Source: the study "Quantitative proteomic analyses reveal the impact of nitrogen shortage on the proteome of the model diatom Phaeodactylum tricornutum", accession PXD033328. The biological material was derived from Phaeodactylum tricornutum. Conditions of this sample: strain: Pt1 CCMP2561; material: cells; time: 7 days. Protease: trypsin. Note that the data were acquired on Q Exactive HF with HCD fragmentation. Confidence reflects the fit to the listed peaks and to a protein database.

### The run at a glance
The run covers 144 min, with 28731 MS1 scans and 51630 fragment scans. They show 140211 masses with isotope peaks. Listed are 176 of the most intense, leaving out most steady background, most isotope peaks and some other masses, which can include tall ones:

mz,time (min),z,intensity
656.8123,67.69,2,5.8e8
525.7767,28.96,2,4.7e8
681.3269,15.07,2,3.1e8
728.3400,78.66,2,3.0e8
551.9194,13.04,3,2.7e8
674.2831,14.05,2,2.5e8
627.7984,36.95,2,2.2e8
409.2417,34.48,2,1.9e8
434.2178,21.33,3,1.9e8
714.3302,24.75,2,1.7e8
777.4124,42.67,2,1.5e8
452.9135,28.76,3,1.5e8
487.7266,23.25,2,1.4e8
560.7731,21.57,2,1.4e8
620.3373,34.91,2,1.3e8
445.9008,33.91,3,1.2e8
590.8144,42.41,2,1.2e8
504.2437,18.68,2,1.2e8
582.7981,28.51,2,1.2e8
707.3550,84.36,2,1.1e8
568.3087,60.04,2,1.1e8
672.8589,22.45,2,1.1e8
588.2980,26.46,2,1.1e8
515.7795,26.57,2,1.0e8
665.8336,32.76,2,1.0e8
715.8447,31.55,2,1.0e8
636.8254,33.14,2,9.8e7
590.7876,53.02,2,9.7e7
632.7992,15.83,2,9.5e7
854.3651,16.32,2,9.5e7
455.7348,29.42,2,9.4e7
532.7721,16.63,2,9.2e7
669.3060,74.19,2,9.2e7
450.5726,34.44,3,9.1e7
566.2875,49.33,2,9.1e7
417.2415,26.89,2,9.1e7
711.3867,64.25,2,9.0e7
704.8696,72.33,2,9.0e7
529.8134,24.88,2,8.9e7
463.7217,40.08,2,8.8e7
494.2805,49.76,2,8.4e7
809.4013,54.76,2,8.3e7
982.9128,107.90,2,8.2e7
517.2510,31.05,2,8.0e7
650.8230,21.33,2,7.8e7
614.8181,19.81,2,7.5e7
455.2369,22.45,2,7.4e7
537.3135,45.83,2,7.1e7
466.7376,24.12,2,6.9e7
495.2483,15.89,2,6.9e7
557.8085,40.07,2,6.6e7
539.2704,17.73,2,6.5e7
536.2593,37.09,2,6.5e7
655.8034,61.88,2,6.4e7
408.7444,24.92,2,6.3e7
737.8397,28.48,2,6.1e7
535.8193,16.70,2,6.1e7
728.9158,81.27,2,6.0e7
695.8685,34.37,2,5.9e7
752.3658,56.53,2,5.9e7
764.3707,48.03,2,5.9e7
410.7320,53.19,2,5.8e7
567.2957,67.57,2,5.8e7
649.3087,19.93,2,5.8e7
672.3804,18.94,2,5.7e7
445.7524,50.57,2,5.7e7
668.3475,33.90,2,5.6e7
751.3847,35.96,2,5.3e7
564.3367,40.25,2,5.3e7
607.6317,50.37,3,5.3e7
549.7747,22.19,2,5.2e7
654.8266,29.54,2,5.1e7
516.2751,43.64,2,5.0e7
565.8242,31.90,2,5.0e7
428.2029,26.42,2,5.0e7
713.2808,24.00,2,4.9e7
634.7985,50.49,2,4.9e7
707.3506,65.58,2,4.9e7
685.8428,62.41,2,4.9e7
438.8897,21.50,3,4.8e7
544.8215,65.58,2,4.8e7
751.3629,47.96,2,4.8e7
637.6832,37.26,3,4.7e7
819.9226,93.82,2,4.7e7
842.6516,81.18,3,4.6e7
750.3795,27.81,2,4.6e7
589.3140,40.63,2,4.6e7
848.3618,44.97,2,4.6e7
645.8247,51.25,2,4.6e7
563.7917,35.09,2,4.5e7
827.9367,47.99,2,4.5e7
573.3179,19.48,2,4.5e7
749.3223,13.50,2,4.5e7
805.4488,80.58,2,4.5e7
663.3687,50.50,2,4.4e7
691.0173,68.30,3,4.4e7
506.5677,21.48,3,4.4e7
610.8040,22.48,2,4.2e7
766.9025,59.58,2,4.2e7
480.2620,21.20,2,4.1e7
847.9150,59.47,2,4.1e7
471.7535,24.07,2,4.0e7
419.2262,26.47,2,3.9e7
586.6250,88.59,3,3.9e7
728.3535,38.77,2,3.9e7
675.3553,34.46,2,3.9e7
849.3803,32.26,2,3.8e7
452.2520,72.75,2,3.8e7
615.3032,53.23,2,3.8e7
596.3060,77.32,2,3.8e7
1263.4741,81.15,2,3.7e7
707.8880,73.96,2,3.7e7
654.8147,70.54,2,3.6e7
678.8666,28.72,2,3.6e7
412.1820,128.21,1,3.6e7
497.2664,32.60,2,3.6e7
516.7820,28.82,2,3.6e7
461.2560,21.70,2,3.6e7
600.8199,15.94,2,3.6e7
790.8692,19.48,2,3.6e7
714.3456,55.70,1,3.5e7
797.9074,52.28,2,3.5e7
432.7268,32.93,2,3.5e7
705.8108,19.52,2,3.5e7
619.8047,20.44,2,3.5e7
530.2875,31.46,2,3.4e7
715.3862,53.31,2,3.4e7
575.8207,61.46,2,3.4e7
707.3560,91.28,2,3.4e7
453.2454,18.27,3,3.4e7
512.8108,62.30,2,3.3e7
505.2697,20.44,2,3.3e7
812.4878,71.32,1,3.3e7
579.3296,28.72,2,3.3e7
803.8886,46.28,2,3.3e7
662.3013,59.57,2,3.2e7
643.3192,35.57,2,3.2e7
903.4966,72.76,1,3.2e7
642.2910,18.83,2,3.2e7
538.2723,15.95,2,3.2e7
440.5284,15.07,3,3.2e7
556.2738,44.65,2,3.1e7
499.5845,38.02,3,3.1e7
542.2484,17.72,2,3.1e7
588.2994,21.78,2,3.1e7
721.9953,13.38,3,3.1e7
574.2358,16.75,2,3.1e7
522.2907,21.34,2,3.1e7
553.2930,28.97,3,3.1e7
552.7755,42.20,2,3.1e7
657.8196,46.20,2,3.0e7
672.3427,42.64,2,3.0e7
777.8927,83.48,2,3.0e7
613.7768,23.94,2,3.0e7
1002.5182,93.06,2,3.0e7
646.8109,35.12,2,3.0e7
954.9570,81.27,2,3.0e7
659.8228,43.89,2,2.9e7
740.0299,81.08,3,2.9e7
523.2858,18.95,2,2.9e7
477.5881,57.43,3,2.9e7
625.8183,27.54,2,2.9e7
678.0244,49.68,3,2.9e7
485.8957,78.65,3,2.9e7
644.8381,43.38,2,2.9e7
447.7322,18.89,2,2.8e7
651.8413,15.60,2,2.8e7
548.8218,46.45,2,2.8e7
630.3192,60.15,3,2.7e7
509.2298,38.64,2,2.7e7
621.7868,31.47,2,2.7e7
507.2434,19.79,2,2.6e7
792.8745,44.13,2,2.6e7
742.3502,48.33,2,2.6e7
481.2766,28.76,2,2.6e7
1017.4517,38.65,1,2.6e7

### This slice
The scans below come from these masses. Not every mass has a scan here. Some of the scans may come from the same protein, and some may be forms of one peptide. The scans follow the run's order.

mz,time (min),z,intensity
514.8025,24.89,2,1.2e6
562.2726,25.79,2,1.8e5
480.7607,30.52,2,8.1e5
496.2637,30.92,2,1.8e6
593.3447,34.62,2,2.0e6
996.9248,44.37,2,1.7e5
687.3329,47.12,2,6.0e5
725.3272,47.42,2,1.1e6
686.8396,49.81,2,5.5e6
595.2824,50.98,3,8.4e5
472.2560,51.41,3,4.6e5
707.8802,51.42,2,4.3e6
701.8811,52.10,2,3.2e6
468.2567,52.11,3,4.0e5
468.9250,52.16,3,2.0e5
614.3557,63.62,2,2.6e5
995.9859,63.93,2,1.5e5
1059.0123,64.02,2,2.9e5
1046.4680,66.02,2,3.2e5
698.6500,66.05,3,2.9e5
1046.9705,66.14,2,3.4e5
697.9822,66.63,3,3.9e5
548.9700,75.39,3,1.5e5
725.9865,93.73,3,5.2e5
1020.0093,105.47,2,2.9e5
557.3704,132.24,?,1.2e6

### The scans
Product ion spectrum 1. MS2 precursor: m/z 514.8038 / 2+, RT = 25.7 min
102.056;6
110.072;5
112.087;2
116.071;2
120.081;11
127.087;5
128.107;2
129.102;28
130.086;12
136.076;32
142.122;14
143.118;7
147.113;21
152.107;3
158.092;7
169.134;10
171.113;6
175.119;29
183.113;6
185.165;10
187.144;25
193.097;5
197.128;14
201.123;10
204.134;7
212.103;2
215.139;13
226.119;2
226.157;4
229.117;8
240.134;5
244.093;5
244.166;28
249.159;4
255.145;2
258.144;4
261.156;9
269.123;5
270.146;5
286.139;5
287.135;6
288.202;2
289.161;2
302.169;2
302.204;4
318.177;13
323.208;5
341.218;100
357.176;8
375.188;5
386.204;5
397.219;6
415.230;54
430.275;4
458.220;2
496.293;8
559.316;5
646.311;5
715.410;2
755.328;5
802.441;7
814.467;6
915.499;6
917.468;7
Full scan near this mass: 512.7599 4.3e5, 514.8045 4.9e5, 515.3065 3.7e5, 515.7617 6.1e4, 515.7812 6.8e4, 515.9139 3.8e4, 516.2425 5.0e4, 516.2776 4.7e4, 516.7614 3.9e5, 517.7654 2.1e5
Top hit: ITSSSLVPPK (prob. 0.99)
Protein: acetylornithine transaminase (PHATRDRAFT_50577, B7GEJ6)
What each peak is: 341.218 [y3], 244.166 [y2], 129.102 [y1-H2O], 187.144 [a2], 147.113 [y1], 197.128 [b2-H2O], 215.139 [b2], 130.086 [y1-NH3], 814.467 [y8], 375.188 [int SSSL], 323.208 [y3-H2O], 458.220 [b5-H2O], 302.169 [b3]
Probably co-isolated: IDSGVEAIAR, 2+, precursor 515.78. Ions: 175.119 [y1], 229.117 [b2], 430.275 [y4], 559.316 [y5], 715.410 [y7], 802.441 [y8], 917.468 [y9]

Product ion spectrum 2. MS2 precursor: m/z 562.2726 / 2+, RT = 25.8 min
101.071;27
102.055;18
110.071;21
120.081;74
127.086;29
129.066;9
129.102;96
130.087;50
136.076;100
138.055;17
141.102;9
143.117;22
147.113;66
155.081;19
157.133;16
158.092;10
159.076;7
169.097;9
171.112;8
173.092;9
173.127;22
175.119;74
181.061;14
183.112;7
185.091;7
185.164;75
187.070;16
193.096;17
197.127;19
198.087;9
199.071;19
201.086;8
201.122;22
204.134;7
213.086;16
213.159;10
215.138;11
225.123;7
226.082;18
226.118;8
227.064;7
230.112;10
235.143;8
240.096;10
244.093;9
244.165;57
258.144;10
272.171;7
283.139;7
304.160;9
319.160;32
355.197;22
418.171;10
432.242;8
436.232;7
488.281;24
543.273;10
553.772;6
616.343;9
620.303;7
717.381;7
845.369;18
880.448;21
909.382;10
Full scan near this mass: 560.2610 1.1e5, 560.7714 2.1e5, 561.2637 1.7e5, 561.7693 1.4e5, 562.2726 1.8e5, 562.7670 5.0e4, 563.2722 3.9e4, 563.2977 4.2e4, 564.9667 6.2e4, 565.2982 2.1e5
Top hit: QDYTQALER (prob. 0.99)
Protein: Uncharacterized protein (PTTT1_LOCUS25114, A0A8J9T6N9)
What each peak is: 136.076 [Imm-Y], 175.119 [y1], 101.071 [a1], 488.281 [y4], 880.448 [y7], 226.082 [b2-H2O], 102.055 [Imm-E], 158.092 [y1-NH3], 244.093 [b2], 304.160 [y2], 616.343 [y5], 717.381 [y6], 227.064 [b2-NH3]

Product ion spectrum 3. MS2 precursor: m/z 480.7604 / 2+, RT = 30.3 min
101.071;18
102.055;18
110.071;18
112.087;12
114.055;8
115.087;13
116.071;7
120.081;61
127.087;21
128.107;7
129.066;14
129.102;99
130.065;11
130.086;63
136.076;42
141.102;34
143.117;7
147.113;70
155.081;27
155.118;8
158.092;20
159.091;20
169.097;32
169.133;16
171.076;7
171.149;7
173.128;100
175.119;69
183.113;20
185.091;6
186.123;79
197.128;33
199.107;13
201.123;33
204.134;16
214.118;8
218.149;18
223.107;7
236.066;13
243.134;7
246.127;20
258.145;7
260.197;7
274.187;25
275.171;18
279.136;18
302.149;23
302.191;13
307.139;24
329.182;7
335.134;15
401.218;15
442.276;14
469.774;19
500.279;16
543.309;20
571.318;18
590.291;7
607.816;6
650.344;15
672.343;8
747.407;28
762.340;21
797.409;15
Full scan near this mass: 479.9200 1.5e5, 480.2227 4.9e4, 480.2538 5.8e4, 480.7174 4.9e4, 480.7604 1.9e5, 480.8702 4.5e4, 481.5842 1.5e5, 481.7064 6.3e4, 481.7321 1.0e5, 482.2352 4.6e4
Top hit: NVPGFVEAK (prob. 0.70); or none of these (prob. 0.30)
Protein: Uncharacterized protein (PTTT1_LOCUS11724, A0A8J9T8K4), if the peptide is right
What each peak is: 129.102 [y1-H2O], 186.123 [a2], 147.113 [y1], 130.086 [y1-NH3], 120.081 [Imm-F], 201.123 [y2-NH3], 747.407 [y7], 302.149 [int PGF], 102.055 [Imm-E], 218.149 [y2], 401.218 [int VPGF], 650.344 [y6], 214.118 [b2], 329.182 [y3-H2O]

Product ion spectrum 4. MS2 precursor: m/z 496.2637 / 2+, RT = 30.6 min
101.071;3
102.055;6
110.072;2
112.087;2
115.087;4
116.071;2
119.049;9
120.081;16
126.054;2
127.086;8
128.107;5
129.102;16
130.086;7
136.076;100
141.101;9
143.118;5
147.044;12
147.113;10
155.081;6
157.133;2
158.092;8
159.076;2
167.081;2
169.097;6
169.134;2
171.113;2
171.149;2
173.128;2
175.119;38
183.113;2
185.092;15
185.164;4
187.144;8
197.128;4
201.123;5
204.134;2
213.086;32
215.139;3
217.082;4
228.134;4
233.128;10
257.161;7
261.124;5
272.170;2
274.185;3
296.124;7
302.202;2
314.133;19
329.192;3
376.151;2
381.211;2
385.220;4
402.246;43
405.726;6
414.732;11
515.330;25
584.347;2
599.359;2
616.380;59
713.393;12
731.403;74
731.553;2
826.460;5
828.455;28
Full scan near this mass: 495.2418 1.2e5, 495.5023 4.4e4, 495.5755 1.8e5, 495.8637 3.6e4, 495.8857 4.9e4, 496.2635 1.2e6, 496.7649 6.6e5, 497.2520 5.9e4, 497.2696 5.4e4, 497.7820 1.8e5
Top hit: YPDTLGAVR (prob. 0.99)
Protein: acetylornithine transaminase (PHATRDRAFT_50577, B7GEJ6)
What each peak is: 136.076 [Imm-Y], 731.403 [y7], 616.380 [y6], 402.246 [y4], 175.119 [y1], 213.086 [int PD], 828.455 [y8], 515.330 [y5], 314.133 [int PDT], 185.092 [int PD-CO], 713.393 [y7-H2O], 414.732 [y8++], 233.128 [a2], 187.144 [int TL-CO], 158.092 [y1-NH3], 296.124 [int PDT-H2O], 257.161 [y2-NH3], 405.726 [y8-H2O++], 143.118 [int LG-CO], 261.124 [b2], 228.134 [int GAV], 197.128 [int TL-H2O], 385.220 [y4-NH3], 217.082 [int DT], 274.185 [y2], 215.139 [int TL], 171.113 [int LG], 376.151 [b3], 599.359 [y6-NH3], 112.087 [Imm-R-NH3]

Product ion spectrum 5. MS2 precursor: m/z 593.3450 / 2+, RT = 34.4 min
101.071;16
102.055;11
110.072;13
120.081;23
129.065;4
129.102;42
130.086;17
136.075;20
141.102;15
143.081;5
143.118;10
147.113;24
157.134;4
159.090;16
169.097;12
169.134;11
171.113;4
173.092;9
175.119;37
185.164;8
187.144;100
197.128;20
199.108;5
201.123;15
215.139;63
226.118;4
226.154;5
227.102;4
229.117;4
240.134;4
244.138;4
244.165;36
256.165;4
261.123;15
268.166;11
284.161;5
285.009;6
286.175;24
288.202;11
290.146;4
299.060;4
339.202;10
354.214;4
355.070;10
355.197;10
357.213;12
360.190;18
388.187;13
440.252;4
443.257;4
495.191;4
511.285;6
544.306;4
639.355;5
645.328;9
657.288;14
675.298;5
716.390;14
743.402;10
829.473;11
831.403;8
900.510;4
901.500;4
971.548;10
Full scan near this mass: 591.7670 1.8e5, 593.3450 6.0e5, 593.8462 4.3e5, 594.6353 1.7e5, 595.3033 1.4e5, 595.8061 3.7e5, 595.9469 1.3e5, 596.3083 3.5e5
Top hit: TLAALTATAQPK (prob. 0.99)
Protein: acetylornithine transaminase (PHATRDRAFT_50577, B7GEJ6)
What each peak is: 187.144 [a2], 215.139 [b2], 129.102 [y1-H2O], 244.165 [y2], 286.175 [b3], 147.113 [y1], 197.128 [b2-H2O], 130.086 [y1-NH3], 101.071 [Imm-Q], 716.390 [y7], 357.213 [b4], 268.166 [b3-H2O], 829.473 [y8], 339.202 [b4-H2O], 971.548 [y10], 355.197 [y3-NH3], 173.092 [int TA], 226.154 [y2-H2O], 143.081 [int AA], 226.118 [int QP], 443.257 [y4], 544.306 [y5], 900.510 [y9], 256.165 [int LAA], 354.214 [y3-H2O]

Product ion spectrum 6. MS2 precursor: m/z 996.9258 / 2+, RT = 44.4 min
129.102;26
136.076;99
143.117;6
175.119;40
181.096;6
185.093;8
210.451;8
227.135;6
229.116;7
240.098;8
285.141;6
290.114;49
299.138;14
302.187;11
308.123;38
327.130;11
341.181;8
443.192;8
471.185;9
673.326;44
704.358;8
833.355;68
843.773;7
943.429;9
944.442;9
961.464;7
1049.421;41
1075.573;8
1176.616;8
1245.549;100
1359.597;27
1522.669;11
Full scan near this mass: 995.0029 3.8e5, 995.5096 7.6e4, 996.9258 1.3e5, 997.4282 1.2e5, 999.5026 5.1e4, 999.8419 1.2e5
Top hit: GSYYYNPVTDC[Carbamidomethyl]PGSAADR (prob. 0.90)
Protein: Uncharacterized protein (PTTT1_LOCUS11724, A0A8J9T8K4)
What each peak is: 1245.549 [y12], 136.076 [Imm-Y], 833.355 [y8], 290.114 [b3-H2O], 673.326 [y7], 1049.421 [y10], 175.119 [y1], 308.123 [b3], 1359.597 [y13], 1522.669 [y14], 471.185 [b4], 443.192 [a4]

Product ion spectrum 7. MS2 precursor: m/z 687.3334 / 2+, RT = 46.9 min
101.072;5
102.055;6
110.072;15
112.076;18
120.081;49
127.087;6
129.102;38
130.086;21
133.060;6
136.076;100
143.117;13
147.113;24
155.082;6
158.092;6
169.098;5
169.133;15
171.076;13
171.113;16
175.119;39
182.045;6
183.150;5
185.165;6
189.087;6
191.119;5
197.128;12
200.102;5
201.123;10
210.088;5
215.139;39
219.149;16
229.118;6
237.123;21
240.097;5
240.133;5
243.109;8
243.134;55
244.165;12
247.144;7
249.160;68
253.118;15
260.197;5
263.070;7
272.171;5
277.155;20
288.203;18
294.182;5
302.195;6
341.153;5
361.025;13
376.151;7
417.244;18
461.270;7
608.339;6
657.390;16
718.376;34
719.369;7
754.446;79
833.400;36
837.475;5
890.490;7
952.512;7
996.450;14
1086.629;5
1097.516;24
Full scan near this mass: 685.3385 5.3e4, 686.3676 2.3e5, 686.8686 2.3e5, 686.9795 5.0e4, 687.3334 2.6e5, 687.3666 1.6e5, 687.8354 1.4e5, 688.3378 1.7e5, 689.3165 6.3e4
Top hit: YITYN[Deamidated]SVDELR (prob. 0.99)
Protein: acetylornithine transaminase (PHATRDRAFT_50577, B7GEJ6)
What each peak is: 136.076 [Imm-Y], 249.160 [a2], 175.119 [y1], 833.400 [y7], 718.376 [y6], 1097.516 [y9], 277.155 [b2], 417.244 [y3], 288.203 [y2], 996.450 [y8], 102.055 [Imm-E], 158.092 [y1-NH3]

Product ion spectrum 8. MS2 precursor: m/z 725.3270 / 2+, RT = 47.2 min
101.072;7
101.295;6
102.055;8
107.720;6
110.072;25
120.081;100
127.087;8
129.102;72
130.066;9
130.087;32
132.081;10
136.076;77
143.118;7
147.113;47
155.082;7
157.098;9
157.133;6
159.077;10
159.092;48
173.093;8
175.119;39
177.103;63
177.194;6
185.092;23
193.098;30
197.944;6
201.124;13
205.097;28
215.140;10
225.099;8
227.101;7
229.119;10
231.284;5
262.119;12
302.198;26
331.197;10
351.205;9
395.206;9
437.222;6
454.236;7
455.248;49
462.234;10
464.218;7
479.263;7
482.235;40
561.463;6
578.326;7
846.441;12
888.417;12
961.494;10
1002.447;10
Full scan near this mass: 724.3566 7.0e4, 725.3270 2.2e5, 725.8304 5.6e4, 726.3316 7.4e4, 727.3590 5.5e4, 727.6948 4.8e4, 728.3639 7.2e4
Top hit: GFGYDGQM[Oxidation]VQGFK (prob. 0.99)
Protein: acetylornithine transaminase (PHATRDRAFT_50577, B7GEJ6)
What each peak is: 120.081 [Imm-F], 136.076 [Imm-Y], 129.102 [y1-H2O], 177.103 [a2], 147.113 [y1], 130.087 [y1-NH3], 205.097 [b2], 262.119 [b3], 462.234 [y4-NH3], 351.205 [y3], 479.263 [y4], 578.326 [y5], 101.072 [Imm-Q]

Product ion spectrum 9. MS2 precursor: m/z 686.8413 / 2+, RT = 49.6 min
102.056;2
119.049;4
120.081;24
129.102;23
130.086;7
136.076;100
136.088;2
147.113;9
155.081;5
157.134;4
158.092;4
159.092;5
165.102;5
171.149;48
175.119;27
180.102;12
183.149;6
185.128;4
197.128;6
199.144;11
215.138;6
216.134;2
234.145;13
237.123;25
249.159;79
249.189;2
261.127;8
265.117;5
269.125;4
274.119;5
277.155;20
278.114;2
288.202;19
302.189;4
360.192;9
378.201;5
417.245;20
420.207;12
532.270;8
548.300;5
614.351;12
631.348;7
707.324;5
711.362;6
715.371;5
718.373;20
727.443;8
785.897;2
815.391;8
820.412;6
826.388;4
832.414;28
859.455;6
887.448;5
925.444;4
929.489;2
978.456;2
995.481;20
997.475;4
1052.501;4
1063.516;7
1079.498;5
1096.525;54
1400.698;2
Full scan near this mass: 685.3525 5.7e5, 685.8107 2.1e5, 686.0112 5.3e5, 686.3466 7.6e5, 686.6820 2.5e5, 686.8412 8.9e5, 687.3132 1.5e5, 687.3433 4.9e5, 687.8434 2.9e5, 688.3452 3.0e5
Against scan 7, the neutral mass is about 0.98 Da lighter. Recurring here: scan 7's b2, y1, y2, y3 and y6. Shifted by that mass: scan 7's y7 to 832.414, y8 to 995.481, y9 to 1096.525.
Top hit: YITYNSVDELR (prob. 0.99)
Protein: acetylornithine transaminase (PHATRDRAFT_50577, B7GEJ6)
What each peak is: 136.076 [Imm-Y], 249.159 [a2], 1096.525 [y9], 832.414 [y7], 175.119 [y1], 237.123 [int TY-CO], 417.245 [y3], 277.155 [b2], 995.481 [y8], 718.373 [y6], 288.202 [y2], 360.192 [b3-H2O], 815.391 [y7-NH3], 532.270 [y4], 215.138 [int IT], 197.128 [int IT-H2O], 1079.498 [y9-NH3], 378.201 [b3], 265.117 [int TY], 158.092 [y1-NH3], 278.114 [int YN], 978.456 [y8-NH3], 102.056 [Imm-E]

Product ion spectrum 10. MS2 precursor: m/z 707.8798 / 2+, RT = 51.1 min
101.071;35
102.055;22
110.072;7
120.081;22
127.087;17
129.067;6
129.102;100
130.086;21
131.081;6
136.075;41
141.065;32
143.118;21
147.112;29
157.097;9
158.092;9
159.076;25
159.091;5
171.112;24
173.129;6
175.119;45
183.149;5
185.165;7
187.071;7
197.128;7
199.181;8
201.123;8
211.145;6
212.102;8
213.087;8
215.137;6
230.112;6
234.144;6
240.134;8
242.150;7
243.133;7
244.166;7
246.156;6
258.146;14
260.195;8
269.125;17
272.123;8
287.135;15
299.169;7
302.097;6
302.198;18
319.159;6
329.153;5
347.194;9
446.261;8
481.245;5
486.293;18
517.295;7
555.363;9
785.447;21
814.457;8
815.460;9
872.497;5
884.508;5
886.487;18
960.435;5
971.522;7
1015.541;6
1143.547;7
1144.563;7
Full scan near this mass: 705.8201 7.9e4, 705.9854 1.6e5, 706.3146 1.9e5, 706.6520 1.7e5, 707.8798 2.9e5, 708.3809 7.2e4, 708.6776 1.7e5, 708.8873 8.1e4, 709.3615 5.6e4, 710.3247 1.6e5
Top hit: GTQLEAGLQAVAEK (prob. 0.99)
Protein: acetylornithine transaminase (PHATRDRAFT_50577, B7GEJ6)
What each peak is: 129.102 [y1-H2O], 101.071 [Imm-Q], 141.065 [b2-H2O], 147.112 [y1], 159.076 [b2], 102.055 [Imm-E], 130.086 [y1-NH3], 269.125 [b3-H2O], 287.135 [b3], 258.146 [y2-H2O], 815.460 [y8], 347.194 [y3], 446.261 [y4], 517.295 [y5], 299.169 [int GLQ], 242.150 [int AGL], 1015.541 [y10], 131.081 [a2]

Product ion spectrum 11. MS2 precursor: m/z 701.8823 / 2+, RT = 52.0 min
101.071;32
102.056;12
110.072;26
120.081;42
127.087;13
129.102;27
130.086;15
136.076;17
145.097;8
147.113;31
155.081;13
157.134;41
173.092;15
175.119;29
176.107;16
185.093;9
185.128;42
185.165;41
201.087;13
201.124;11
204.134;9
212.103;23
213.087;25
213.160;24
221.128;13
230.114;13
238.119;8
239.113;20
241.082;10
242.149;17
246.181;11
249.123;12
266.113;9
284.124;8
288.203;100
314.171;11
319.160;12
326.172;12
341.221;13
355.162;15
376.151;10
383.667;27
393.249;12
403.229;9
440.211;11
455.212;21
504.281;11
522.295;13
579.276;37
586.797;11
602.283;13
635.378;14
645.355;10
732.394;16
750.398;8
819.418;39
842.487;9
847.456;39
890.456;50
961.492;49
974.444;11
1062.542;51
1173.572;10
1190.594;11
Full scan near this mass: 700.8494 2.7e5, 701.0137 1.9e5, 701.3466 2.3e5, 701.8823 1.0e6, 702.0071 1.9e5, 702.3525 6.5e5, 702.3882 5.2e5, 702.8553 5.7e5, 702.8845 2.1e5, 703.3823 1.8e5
Top hit: VLQTAASSIEDLR (prob. 0.99)
Protein: Uncharacterized protein (PTTT1_LOCUS23525, A0A8J9X434)
What each peak is: 288.203 [y2], 1062.542 [y10], 890.456 [y8], 961.492 [y9], 185.165 [a2], 819.418 [y7], 101.071 [Imm-Q], 175.119 [y1], 213.160 [b2], 212.103 [int AAS-H2O], 732.394 [y6], 230.114 [int AAS], 341.221 [b3], 102.056 [Imm-E], 1190.594 [y11], 586.797 [y11-H2O++], 1173.572 [y11-NH3], 645.355 [y5], 403.229 [y3]
Probably co-isolated: LAEENPDIEFVK, 2+, precursor 702.36. Ions: 147.113 [y1], 185.128 [b2], 246.181 [y2], 314.171 [b3], 393.249 [y3], 522.295 [y4], 635.378 [y5], 750.398 [y6], 847.456 [y7]

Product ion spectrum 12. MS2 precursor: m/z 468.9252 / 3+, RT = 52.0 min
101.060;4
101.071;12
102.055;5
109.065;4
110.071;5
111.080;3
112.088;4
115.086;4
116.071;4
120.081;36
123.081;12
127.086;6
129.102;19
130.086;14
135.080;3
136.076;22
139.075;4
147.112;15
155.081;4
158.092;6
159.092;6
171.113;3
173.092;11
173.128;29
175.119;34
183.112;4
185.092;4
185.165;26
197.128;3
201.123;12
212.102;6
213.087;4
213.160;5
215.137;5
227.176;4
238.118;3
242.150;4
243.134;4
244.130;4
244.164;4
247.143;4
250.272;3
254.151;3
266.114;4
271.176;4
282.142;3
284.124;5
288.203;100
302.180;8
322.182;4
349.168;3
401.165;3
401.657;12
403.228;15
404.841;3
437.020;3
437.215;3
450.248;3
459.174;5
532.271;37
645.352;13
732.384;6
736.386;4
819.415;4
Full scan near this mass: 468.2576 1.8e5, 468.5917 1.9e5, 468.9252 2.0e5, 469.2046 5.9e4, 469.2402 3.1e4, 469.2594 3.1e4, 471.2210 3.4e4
Top hit: VLQTAASSIEDLR via the M+2 peak (prob. 0.99)
Protein: Uncharacterized protein (PTTT1_LOCUS23525, A0A8J9X434)
What each peak is: 288.203 [y2], 532.271 [y4], 175.119 [y1], 173.128 [int SI-CO], 185.165 [a2], 403.228 [y3], 645.352 [y5], 101.071 [Imm-Q], 201.123 [int SI], 173.092 [int TA], 158.092 [y1-NH3], 732.384 [y6], 102.055 [Imm-E], 215.137 [int IE-CO], 213.160 [b2], 242.150 [int LQ], 271.176 [y2-NH3], 243.134 [int IE], 244.130 [int TAA], 112.088 [Imm-R-NH3], 183.112 [int SI-H2O], 819.415 [y7], 155.081 [int TA-H2O], 437.215 [y8-NH3++]

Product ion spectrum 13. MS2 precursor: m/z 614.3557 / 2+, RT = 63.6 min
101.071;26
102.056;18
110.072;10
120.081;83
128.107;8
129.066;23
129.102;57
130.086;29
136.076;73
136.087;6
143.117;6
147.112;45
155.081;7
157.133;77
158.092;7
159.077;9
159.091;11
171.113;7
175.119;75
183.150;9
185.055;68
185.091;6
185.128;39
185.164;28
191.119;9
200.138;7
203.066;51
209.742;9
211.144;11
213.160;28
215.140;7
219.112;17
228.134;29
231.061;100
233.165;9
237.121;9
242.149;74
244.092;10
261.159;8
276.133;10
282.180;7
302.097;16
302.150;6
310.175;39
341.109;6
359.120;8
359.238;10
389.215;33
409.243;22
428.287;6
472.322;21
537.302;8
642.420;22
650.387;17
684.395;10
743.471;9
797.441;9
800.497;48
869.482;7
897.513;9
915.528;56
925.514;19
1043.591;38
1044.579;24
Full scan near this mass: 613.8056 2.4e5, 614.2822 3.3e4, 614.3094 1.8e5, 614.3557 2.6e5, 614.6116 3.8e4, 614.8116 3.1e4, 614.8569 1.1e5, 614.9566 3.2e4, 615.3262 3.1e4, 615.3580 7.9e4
Top hit: ALGAN[Deamidated]GTGLIAIR (prob. 0.99)
Protein: Uncharacterized protein (PTTT1_LOCUS11724, A0A8J9T8K4)
What each peak is: 157.133 [a2], 175.119 [y1], 242.149 [b3], 915.528 [y9], 800.497 [y8], 185.128 [b2], 1043.591 [y11], 642.420 [y6], 472.322 [y4], 359.238 [y3], 244.092 [int GAN[Deamidated]], 743.471 [y7], 897.513 [y9-H2O], 158.092 [y1-NH3], 869.482 [b10]

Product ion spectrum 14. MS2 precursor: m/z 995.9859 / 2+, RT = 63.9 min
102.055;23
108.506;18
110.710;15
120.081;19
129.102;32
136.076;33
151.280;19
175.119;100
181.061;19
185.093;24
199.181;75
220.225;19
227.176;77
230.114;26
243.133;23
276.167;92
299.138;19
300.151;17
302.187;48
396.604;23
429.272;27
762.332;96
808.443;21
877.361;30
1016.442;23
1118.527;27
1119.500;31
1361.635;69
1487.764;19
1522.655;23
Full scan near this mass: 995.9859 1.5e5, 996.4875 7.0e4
Top hit: LLLEC[Carbamidomethyl]SGVLQDAGNEDTR via the M+1 peak (prob. 0.90)
Protein: Uncharacterized protein (PTTT1_LOCUS25114, A0A8J9T6N9)
What each peak is: 175.119 [y1], 762.332 [y7], 276.167 [y2], 227.176 [b2], 199.181 [a2], 1361.635 [y13], 877.361 [y8], 1118.527 [y10], 102.055 [Imm-E], 243.133 [int LE]

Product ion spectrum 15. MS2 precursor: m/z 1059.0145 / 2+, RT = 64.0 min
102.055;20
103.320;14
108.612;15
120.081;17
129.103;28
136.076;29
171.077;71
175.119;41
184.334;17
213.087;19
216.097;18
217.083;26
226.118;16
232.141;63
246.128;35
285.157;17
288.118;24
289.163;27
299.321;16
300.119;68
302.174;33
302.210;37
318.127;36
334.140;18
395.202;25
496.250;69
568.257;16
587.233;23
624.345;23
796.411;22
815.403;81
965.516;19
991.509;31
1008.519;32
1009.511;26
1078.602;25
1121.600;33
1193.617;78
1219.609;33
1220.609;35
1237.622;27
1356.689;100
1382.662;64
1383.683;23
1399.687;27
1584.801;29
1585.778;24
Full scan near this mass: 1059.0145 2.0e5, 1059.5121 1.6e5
Top hit: no peptide assigned

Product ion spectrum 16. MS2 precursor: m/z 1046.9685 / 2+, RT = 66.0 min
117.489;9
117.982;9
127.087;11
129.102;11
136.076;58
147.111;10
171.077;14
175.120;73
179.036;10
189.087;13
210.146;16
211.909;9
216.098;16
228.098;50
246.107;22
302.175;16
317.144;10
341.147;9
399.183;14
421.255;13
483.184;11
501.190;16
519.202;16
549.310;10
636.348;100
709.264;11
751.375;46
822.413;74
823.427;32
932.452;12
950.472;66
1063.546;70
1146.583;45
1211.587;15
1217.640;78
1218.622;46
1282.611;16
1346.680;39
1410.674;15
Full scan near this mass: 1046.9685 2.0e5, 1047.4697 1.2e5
Top hit: TSGASDYEAM[Oxidation]LQADSQFVR via the M+1 peak (prob. 0.99)
Protein: Uncharacterized protein (PTTT1_LOCUS23525, A0A8J9X434)
What each peak is: 636.348 [y5], 822.413 [y7], 175.120 [y1], 1063.546 [y9], 950.472 [y8], 136.076 [Imm-Y], 228.098 [b3-H2O], 751.375 [y6], 1146.583 [y10-CH4SO], 246.107 [b3], 501.190 [b6-H2O], 216.098 [int SQ], 519.202 [b6], 1410.674 [y12], 171.077 [b2-H2O], 189.087 [b2], 421.255 [y3], 932.452 [y8-H2O], 549.310 [y4], 317.144 [b4]

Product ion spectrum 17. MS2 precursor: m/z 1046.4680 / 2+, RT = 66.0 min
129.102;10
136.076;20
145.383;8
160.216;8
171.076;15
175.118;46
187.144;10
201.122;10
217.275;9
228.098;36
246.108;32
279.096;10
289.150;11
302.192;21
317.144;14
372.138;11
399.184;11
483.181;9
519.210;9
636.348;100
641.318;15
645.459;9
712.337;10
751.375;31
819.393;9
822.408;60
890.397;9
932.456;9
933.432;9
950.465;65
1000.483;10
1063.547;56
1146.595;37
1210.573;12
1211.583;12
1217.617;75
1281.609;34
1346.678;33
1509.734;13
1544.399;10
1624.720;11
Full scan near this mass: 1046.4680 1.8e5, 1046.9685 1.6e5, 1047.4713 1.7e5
Top hit: TSGASDYEAM[Oxidation]LQADSQFVR (prob. 0.99)
Protein: Uncharacterized protein (PTTT1_LOCUS23525, A0A8J9X434)
What each peak is: 636.348 [y5], 1217.617 [y11-CH4SO], 950.465 [y8], 822.408 [y7], 1063.547 [y9], 175.118 [y1], 228.098 [b3-H2O], 1281.609 [y11], 246.108 [b3], 751.375 [y6], 136.076 [Imm-Y], 171.076 [b2-H2O], 641.318 [y11++], 317.144 [b4], 1509.734 [y13-CH4SO], 1211.583 [y10 M+1], 1210.573 [y10], 289.150 [a4], 279.096 [int DY], 519.210 [b6], 932.456 [y8-H2O], 933.432 [y8-NH3]

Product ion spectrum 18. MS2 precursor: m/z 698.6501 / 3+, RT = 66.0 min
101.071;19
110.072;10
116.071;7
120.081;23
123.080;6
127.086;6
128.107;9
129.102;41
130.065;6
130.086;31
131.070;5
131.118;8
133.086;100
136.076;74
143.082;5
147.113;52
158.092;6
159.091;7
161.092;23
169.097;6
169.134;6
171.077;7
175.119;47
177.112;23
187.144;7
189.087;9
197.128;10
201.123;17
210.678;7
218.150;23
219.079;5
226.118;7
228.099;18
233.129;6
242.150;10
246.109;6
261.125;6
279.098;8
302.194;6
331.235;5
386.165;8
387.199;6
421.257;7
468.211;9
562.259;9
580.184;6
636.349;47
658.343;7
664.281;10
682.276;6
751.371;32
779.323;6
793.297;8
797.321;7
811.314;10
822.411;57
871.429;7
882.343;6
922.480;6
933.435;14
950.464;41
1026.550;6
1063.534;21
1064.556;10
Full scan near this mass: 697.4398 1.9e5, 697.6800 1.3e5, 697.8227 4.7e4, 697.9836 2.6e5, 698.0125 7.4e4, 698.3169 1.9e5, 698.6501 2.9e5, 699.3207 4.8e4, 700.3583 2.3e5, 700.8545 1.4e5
Top hit: TSGASDYEAM[Oxidation]LQADSQFVR via the M+2 peak (prob. 0.99)
Protein: Uncharacterized protein (PTTT1_LOCUS23525, A0A8J9X434)
What each peak is: 136.076 [Imm-Y], 822.411 [y7], 175.119 [y1], 636.349 [y5], 950.464 [y8], 751.371 [y6], 161.092 [a2], 120.081 [Imm-F], 1063.534 [y9], 101.071 [Imm-Q], 228.099 [b3-H2O], 933.435 [y8-NH3], 242.150 [int LQ], 811.314 [b8], 189.087 [b2], 279.098 [int DY], 793.297 [b8-H2O], 386.165 [b5-H2O], 171.077 [b2-H2O], 421.257 [y3], 882.343 [b9], 682.276 [b7], 246.109 [b3], 261.125 [int M[Oxidation]L], 158.092 [y1-NH3], 219.079 [int AM[Oxidation]]

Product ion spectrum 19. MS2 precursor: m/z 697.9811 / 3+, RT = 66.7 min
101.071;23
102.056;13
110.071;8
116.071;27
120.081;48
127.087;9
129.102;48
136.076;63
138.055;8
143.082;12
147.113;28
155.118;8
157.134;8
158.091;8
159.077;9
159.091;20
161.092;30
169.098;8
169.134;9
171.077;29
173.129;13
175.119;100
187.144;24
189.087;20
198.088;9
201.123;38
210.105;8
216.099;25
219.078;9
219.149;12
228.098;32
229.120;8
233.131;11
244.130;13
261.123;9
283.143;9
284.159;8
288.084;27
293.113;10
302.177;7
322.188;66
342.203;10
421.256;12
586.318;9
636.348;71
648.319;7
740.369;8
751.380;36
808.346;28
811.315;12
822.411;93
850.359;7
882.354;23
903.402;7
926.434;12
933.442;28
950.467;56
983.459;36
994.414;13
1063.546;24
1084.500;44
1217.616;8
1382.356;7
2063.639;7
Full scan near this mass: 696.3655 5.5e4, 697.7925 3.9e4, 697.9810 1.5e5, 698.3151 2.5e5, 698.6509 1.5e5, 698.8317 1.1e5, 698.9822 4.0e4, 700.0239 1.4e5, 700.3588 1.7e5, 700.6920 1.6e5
The same neutral mass as scan 17, at another charge. Recurring here: scan 17's y1, y5, y6, y7, y8 and y9.
Top hit: TSGASDYEAM[Oxidation]LQADSQFVR (prob. 0.98)
Protein: Uncharacterized protein (PTTT1_LOCUS23525, A0A8J9X434)
What each peak is: 175.119 [y1], 822.411 [y7], 636.348 [y5], 136.076 [Imm-Y], 950.467 [y8], 120.081 [Imm-F], 751.380 [y6], 228.098 [b3-H2O], 161.092 [a2], 171.077 [b2-H2O], 933.442 [y8-NH3], 216.099 [int SQ], 1063.546 [y9], 101.071 [Imm-Q], 882.354 [b9], 189.087 [b2], 102.056 [Imm-E], 421.256 [y3], 811.315 [b8], 293.113 [int YE], 198.088 [int SQ-H2O], 219.078 [int AM[Oxidation]], 159.077 [int AS], 158.091 [y1-NH3]

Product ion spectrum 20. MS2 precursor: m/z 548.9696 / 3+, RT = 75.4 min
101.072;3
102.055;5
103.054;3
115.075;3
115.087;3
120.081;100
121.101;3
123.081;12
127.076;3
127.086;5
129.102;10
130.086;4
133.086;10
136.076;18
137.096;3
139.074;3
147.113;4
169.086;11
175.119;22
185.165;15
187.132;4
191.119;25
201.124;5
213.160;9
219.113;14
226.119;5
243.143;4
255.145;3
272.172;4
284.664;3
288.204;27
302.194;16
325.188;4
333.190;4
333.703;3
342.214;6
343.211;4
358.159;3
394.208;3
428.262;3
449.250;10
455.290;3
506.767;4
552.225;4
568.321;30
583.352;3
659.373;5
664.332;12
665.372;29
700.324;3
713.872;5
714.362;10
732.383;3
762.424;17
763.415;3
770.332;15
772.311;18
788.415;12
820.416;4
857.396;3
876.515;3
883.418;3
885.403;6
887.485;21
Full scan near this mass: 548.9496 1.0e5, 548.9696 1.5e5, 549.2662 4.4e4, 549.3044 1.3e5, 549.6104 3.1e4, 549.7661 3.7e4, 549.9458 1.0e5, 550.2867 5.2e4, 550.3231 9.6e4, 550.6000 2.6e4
Top hit: AK[Carbamyl]VLQTAASSIEDLR (prob. 0.20); or [Carbamyl]-AKVLQTAASSIEDLR (prob. 0.20); or none of these (prob. 0.60)
Protein: Uncharacterized protein (PTTT1_LOCUS23525, A0A8J9X434), if the peptide is right
What each peak is (best match): 288.204 [y2], 175.119 [y1], 714.362 [y6-H2O], 342.214 [b3], 226.119 [b2-NH3], 102.055 [Imm-E], 243.143 [b2], 325.188 [b3-NH3], 583.352 [b5], 333.703 [b6-H2O++], 101.072 [Imm-Q], 455.290 [b4], 732.383 [y6]

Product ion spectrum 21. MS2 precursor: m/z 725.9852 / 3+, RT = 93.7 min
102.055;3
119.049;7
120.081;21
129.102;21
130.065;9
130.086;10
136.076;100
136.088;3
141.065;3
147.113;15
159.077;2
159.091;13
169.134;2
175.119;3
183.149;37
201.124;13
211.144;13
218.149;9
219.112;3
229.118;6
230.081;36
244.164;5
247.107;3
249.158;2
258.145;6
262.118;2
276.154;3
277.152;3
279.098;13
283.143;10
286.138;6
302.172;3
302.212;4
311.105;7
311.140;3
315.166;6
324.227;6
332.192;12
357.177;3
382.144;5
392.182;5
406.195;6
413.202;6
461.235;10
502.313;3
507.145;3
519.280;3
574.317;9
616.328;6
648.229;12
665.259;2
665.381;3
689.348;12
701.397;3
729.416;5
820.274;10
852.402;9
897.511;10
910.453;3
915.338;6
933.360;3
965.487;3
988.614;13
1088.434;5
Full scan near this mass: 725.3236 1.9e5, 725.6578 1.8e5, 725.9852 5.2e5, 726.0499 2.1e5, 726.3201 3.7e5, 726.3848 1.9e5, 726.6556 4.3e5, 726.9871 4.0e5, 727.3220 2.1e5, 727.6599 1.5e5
Top hit: no peptide assigned

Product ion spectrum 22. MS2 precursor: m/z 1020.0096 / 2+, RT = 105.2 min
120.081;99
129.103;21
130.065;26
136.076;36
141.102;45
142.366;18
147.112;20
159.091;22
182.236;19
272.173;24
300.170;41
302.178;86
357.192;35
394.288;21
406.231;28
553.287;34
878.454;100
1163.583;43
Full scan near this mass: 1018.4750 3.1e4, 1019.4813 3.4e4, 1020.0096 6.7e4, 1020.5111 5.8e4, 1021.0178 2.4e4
Top hit: LWGYENLGVEPDIFTSAK (prob. 0.90)
Protein: acetylornithine transaminase (PHATRDRAFT_50577, B7GEJ6)
What each peak is: 878.454 [y8], 120.081 [Imm-F], 1163.583 [y11], 300.170 [b2], 136.076 [Imm-Y], 357.192 [b3], 553.287 [y5], 406.231 [y4], 272.173 [a2], 159.091 [Imm-W], 129.103 [y1-H2O], 147.112 [y1]

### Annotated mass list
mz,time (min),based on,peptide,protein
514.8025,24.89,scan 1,ITSSSLVPPK,acetylornithine transaminase (B7GEJ6)
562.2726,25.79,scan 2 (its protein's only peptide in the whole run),QDYTQALER,Uncharacterized protein (A0A8J9T6N9) (rests on one peptide)
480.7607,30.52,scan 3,NVPGFVEAK (uncertain),"Uncharacterized protein (A0A8J9T8K4), if the peptide is right"
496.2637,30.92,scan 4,YPDTLGAVR,acetylornithine transaminase (B7GEJ6)
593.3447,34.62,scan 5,TLAALTATAQPK,acetylornithine transaminase (B7GEJ6)
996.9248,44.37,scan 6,GSYYYNPVTDC[Carbamidomethyl]PGSAADR,Uncharacterized protein (A0A8J9T8K4)
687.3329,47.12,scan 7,YITYN[Deamidated]SVDELR,acetylornithine transaminase (B7GEJ6)
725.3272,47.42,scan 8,GFGYDGQM[Oxidation]VQGFK,acetylornithine transaminase (B7GEJ6)
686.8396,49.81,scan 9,YITYNSVDELR,acetylornithine transaminase (B7GEJ6)
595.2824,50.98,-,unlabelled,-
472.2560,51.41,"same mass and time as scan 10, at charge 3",GTQLEAGLQAVAEK,acetylornithine transaminase (B7GEJ6)
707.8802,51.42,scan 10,GTQLEAGLQAVAEK,acetylornithine transaminase (B7GEJ6)
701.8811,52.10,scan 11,VLQTAASSIEDLR,Uncharacterized protein (A0A8J9X434)
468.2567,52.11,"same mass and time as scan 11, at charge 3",VLQTAASSIEDLR,Uncharacterized protein (A0A8J9X434)
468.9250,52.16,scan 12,VLQTAASSIEDLR via the M+2 peak,Uncharacterized protein (A0A8J9X434)
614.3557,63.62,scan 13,ALGAN[Deamidated]GTGLIAIR,Uncharacterized protein (A0A8J9T8K4)
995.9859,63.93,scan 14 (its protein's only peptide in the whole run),LLLEC[Carbamidomethyl]SGVLQDAGNEDTR via the M+1 peak,Uncharacterized protein (A0A8J9T6N9) (rests on one peptide)
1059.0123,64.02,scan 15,unlabelled,-
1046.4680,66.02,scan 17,TSGASDYEAM[Oxidation]LQADSQFVR,Uncharacterized protein (A0A8J9X434)
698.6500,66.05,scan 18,TSGASDYEAM[Oxidation]LQADSQFVR via the M+2 peak,Uncharacterized protein (A0A8J9X434)
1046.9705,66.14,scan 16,TSGASDYEAM[Oxidation]LQADSQFVR via the M+1 peak,Uncharacterized protein (A0A8J9X434)
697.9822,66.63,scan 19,TSGASDYEAM[Oxidation]LQADSQFVR,Uncharacterized protein (A0A8J9X434)
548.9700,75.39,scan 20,AK[Carbamyl]VLQTAASSIEDLR (only a guess),"Uncharacterized protein (A0A8J9X434), if the peptide is right"
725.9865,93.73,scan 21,unlabelled,-
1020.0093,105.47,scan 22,LWGYENLGVEPDIFTSAK,acetylornithine transaminase (B7GEJ6)
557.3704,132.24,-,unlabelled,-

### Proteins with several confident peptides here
- Scans 1, 4, 5, 7, 8, 9, 10 and 22: 7 peptides of acetylornithine transaminase (PHATRDRAFT_50577, B7GEJ6). These scans cover residues 45-54, 200-211, 215-238, 302-319 and 379-401 of its 476 residues.
- Scans 2 and 14: 2 peptides of Uncharacterized protein (PTTT1_LOCUS25114, A0A8J9T6N9). These scans cover residues 92-100 and 323-340 of its 450 residues.
- Scans 6 and 13: 2 peptides of Uncharacterized protein (PTTT1_LOCUS11724, A0A8J9T8K4). These scans cover residues 4-16 and 73-90 of its 170 residues. Scan 3 may belong here too.
- Scans 11, 12, 16, 17, 18 and 19: 2 peptides of Uncharacterized protein (PTTT1_LOCUS23525, A0A8J9X434). These scans cover residues 58-70 and 155-173 of its 308 residues. Scan 20 may belong here too.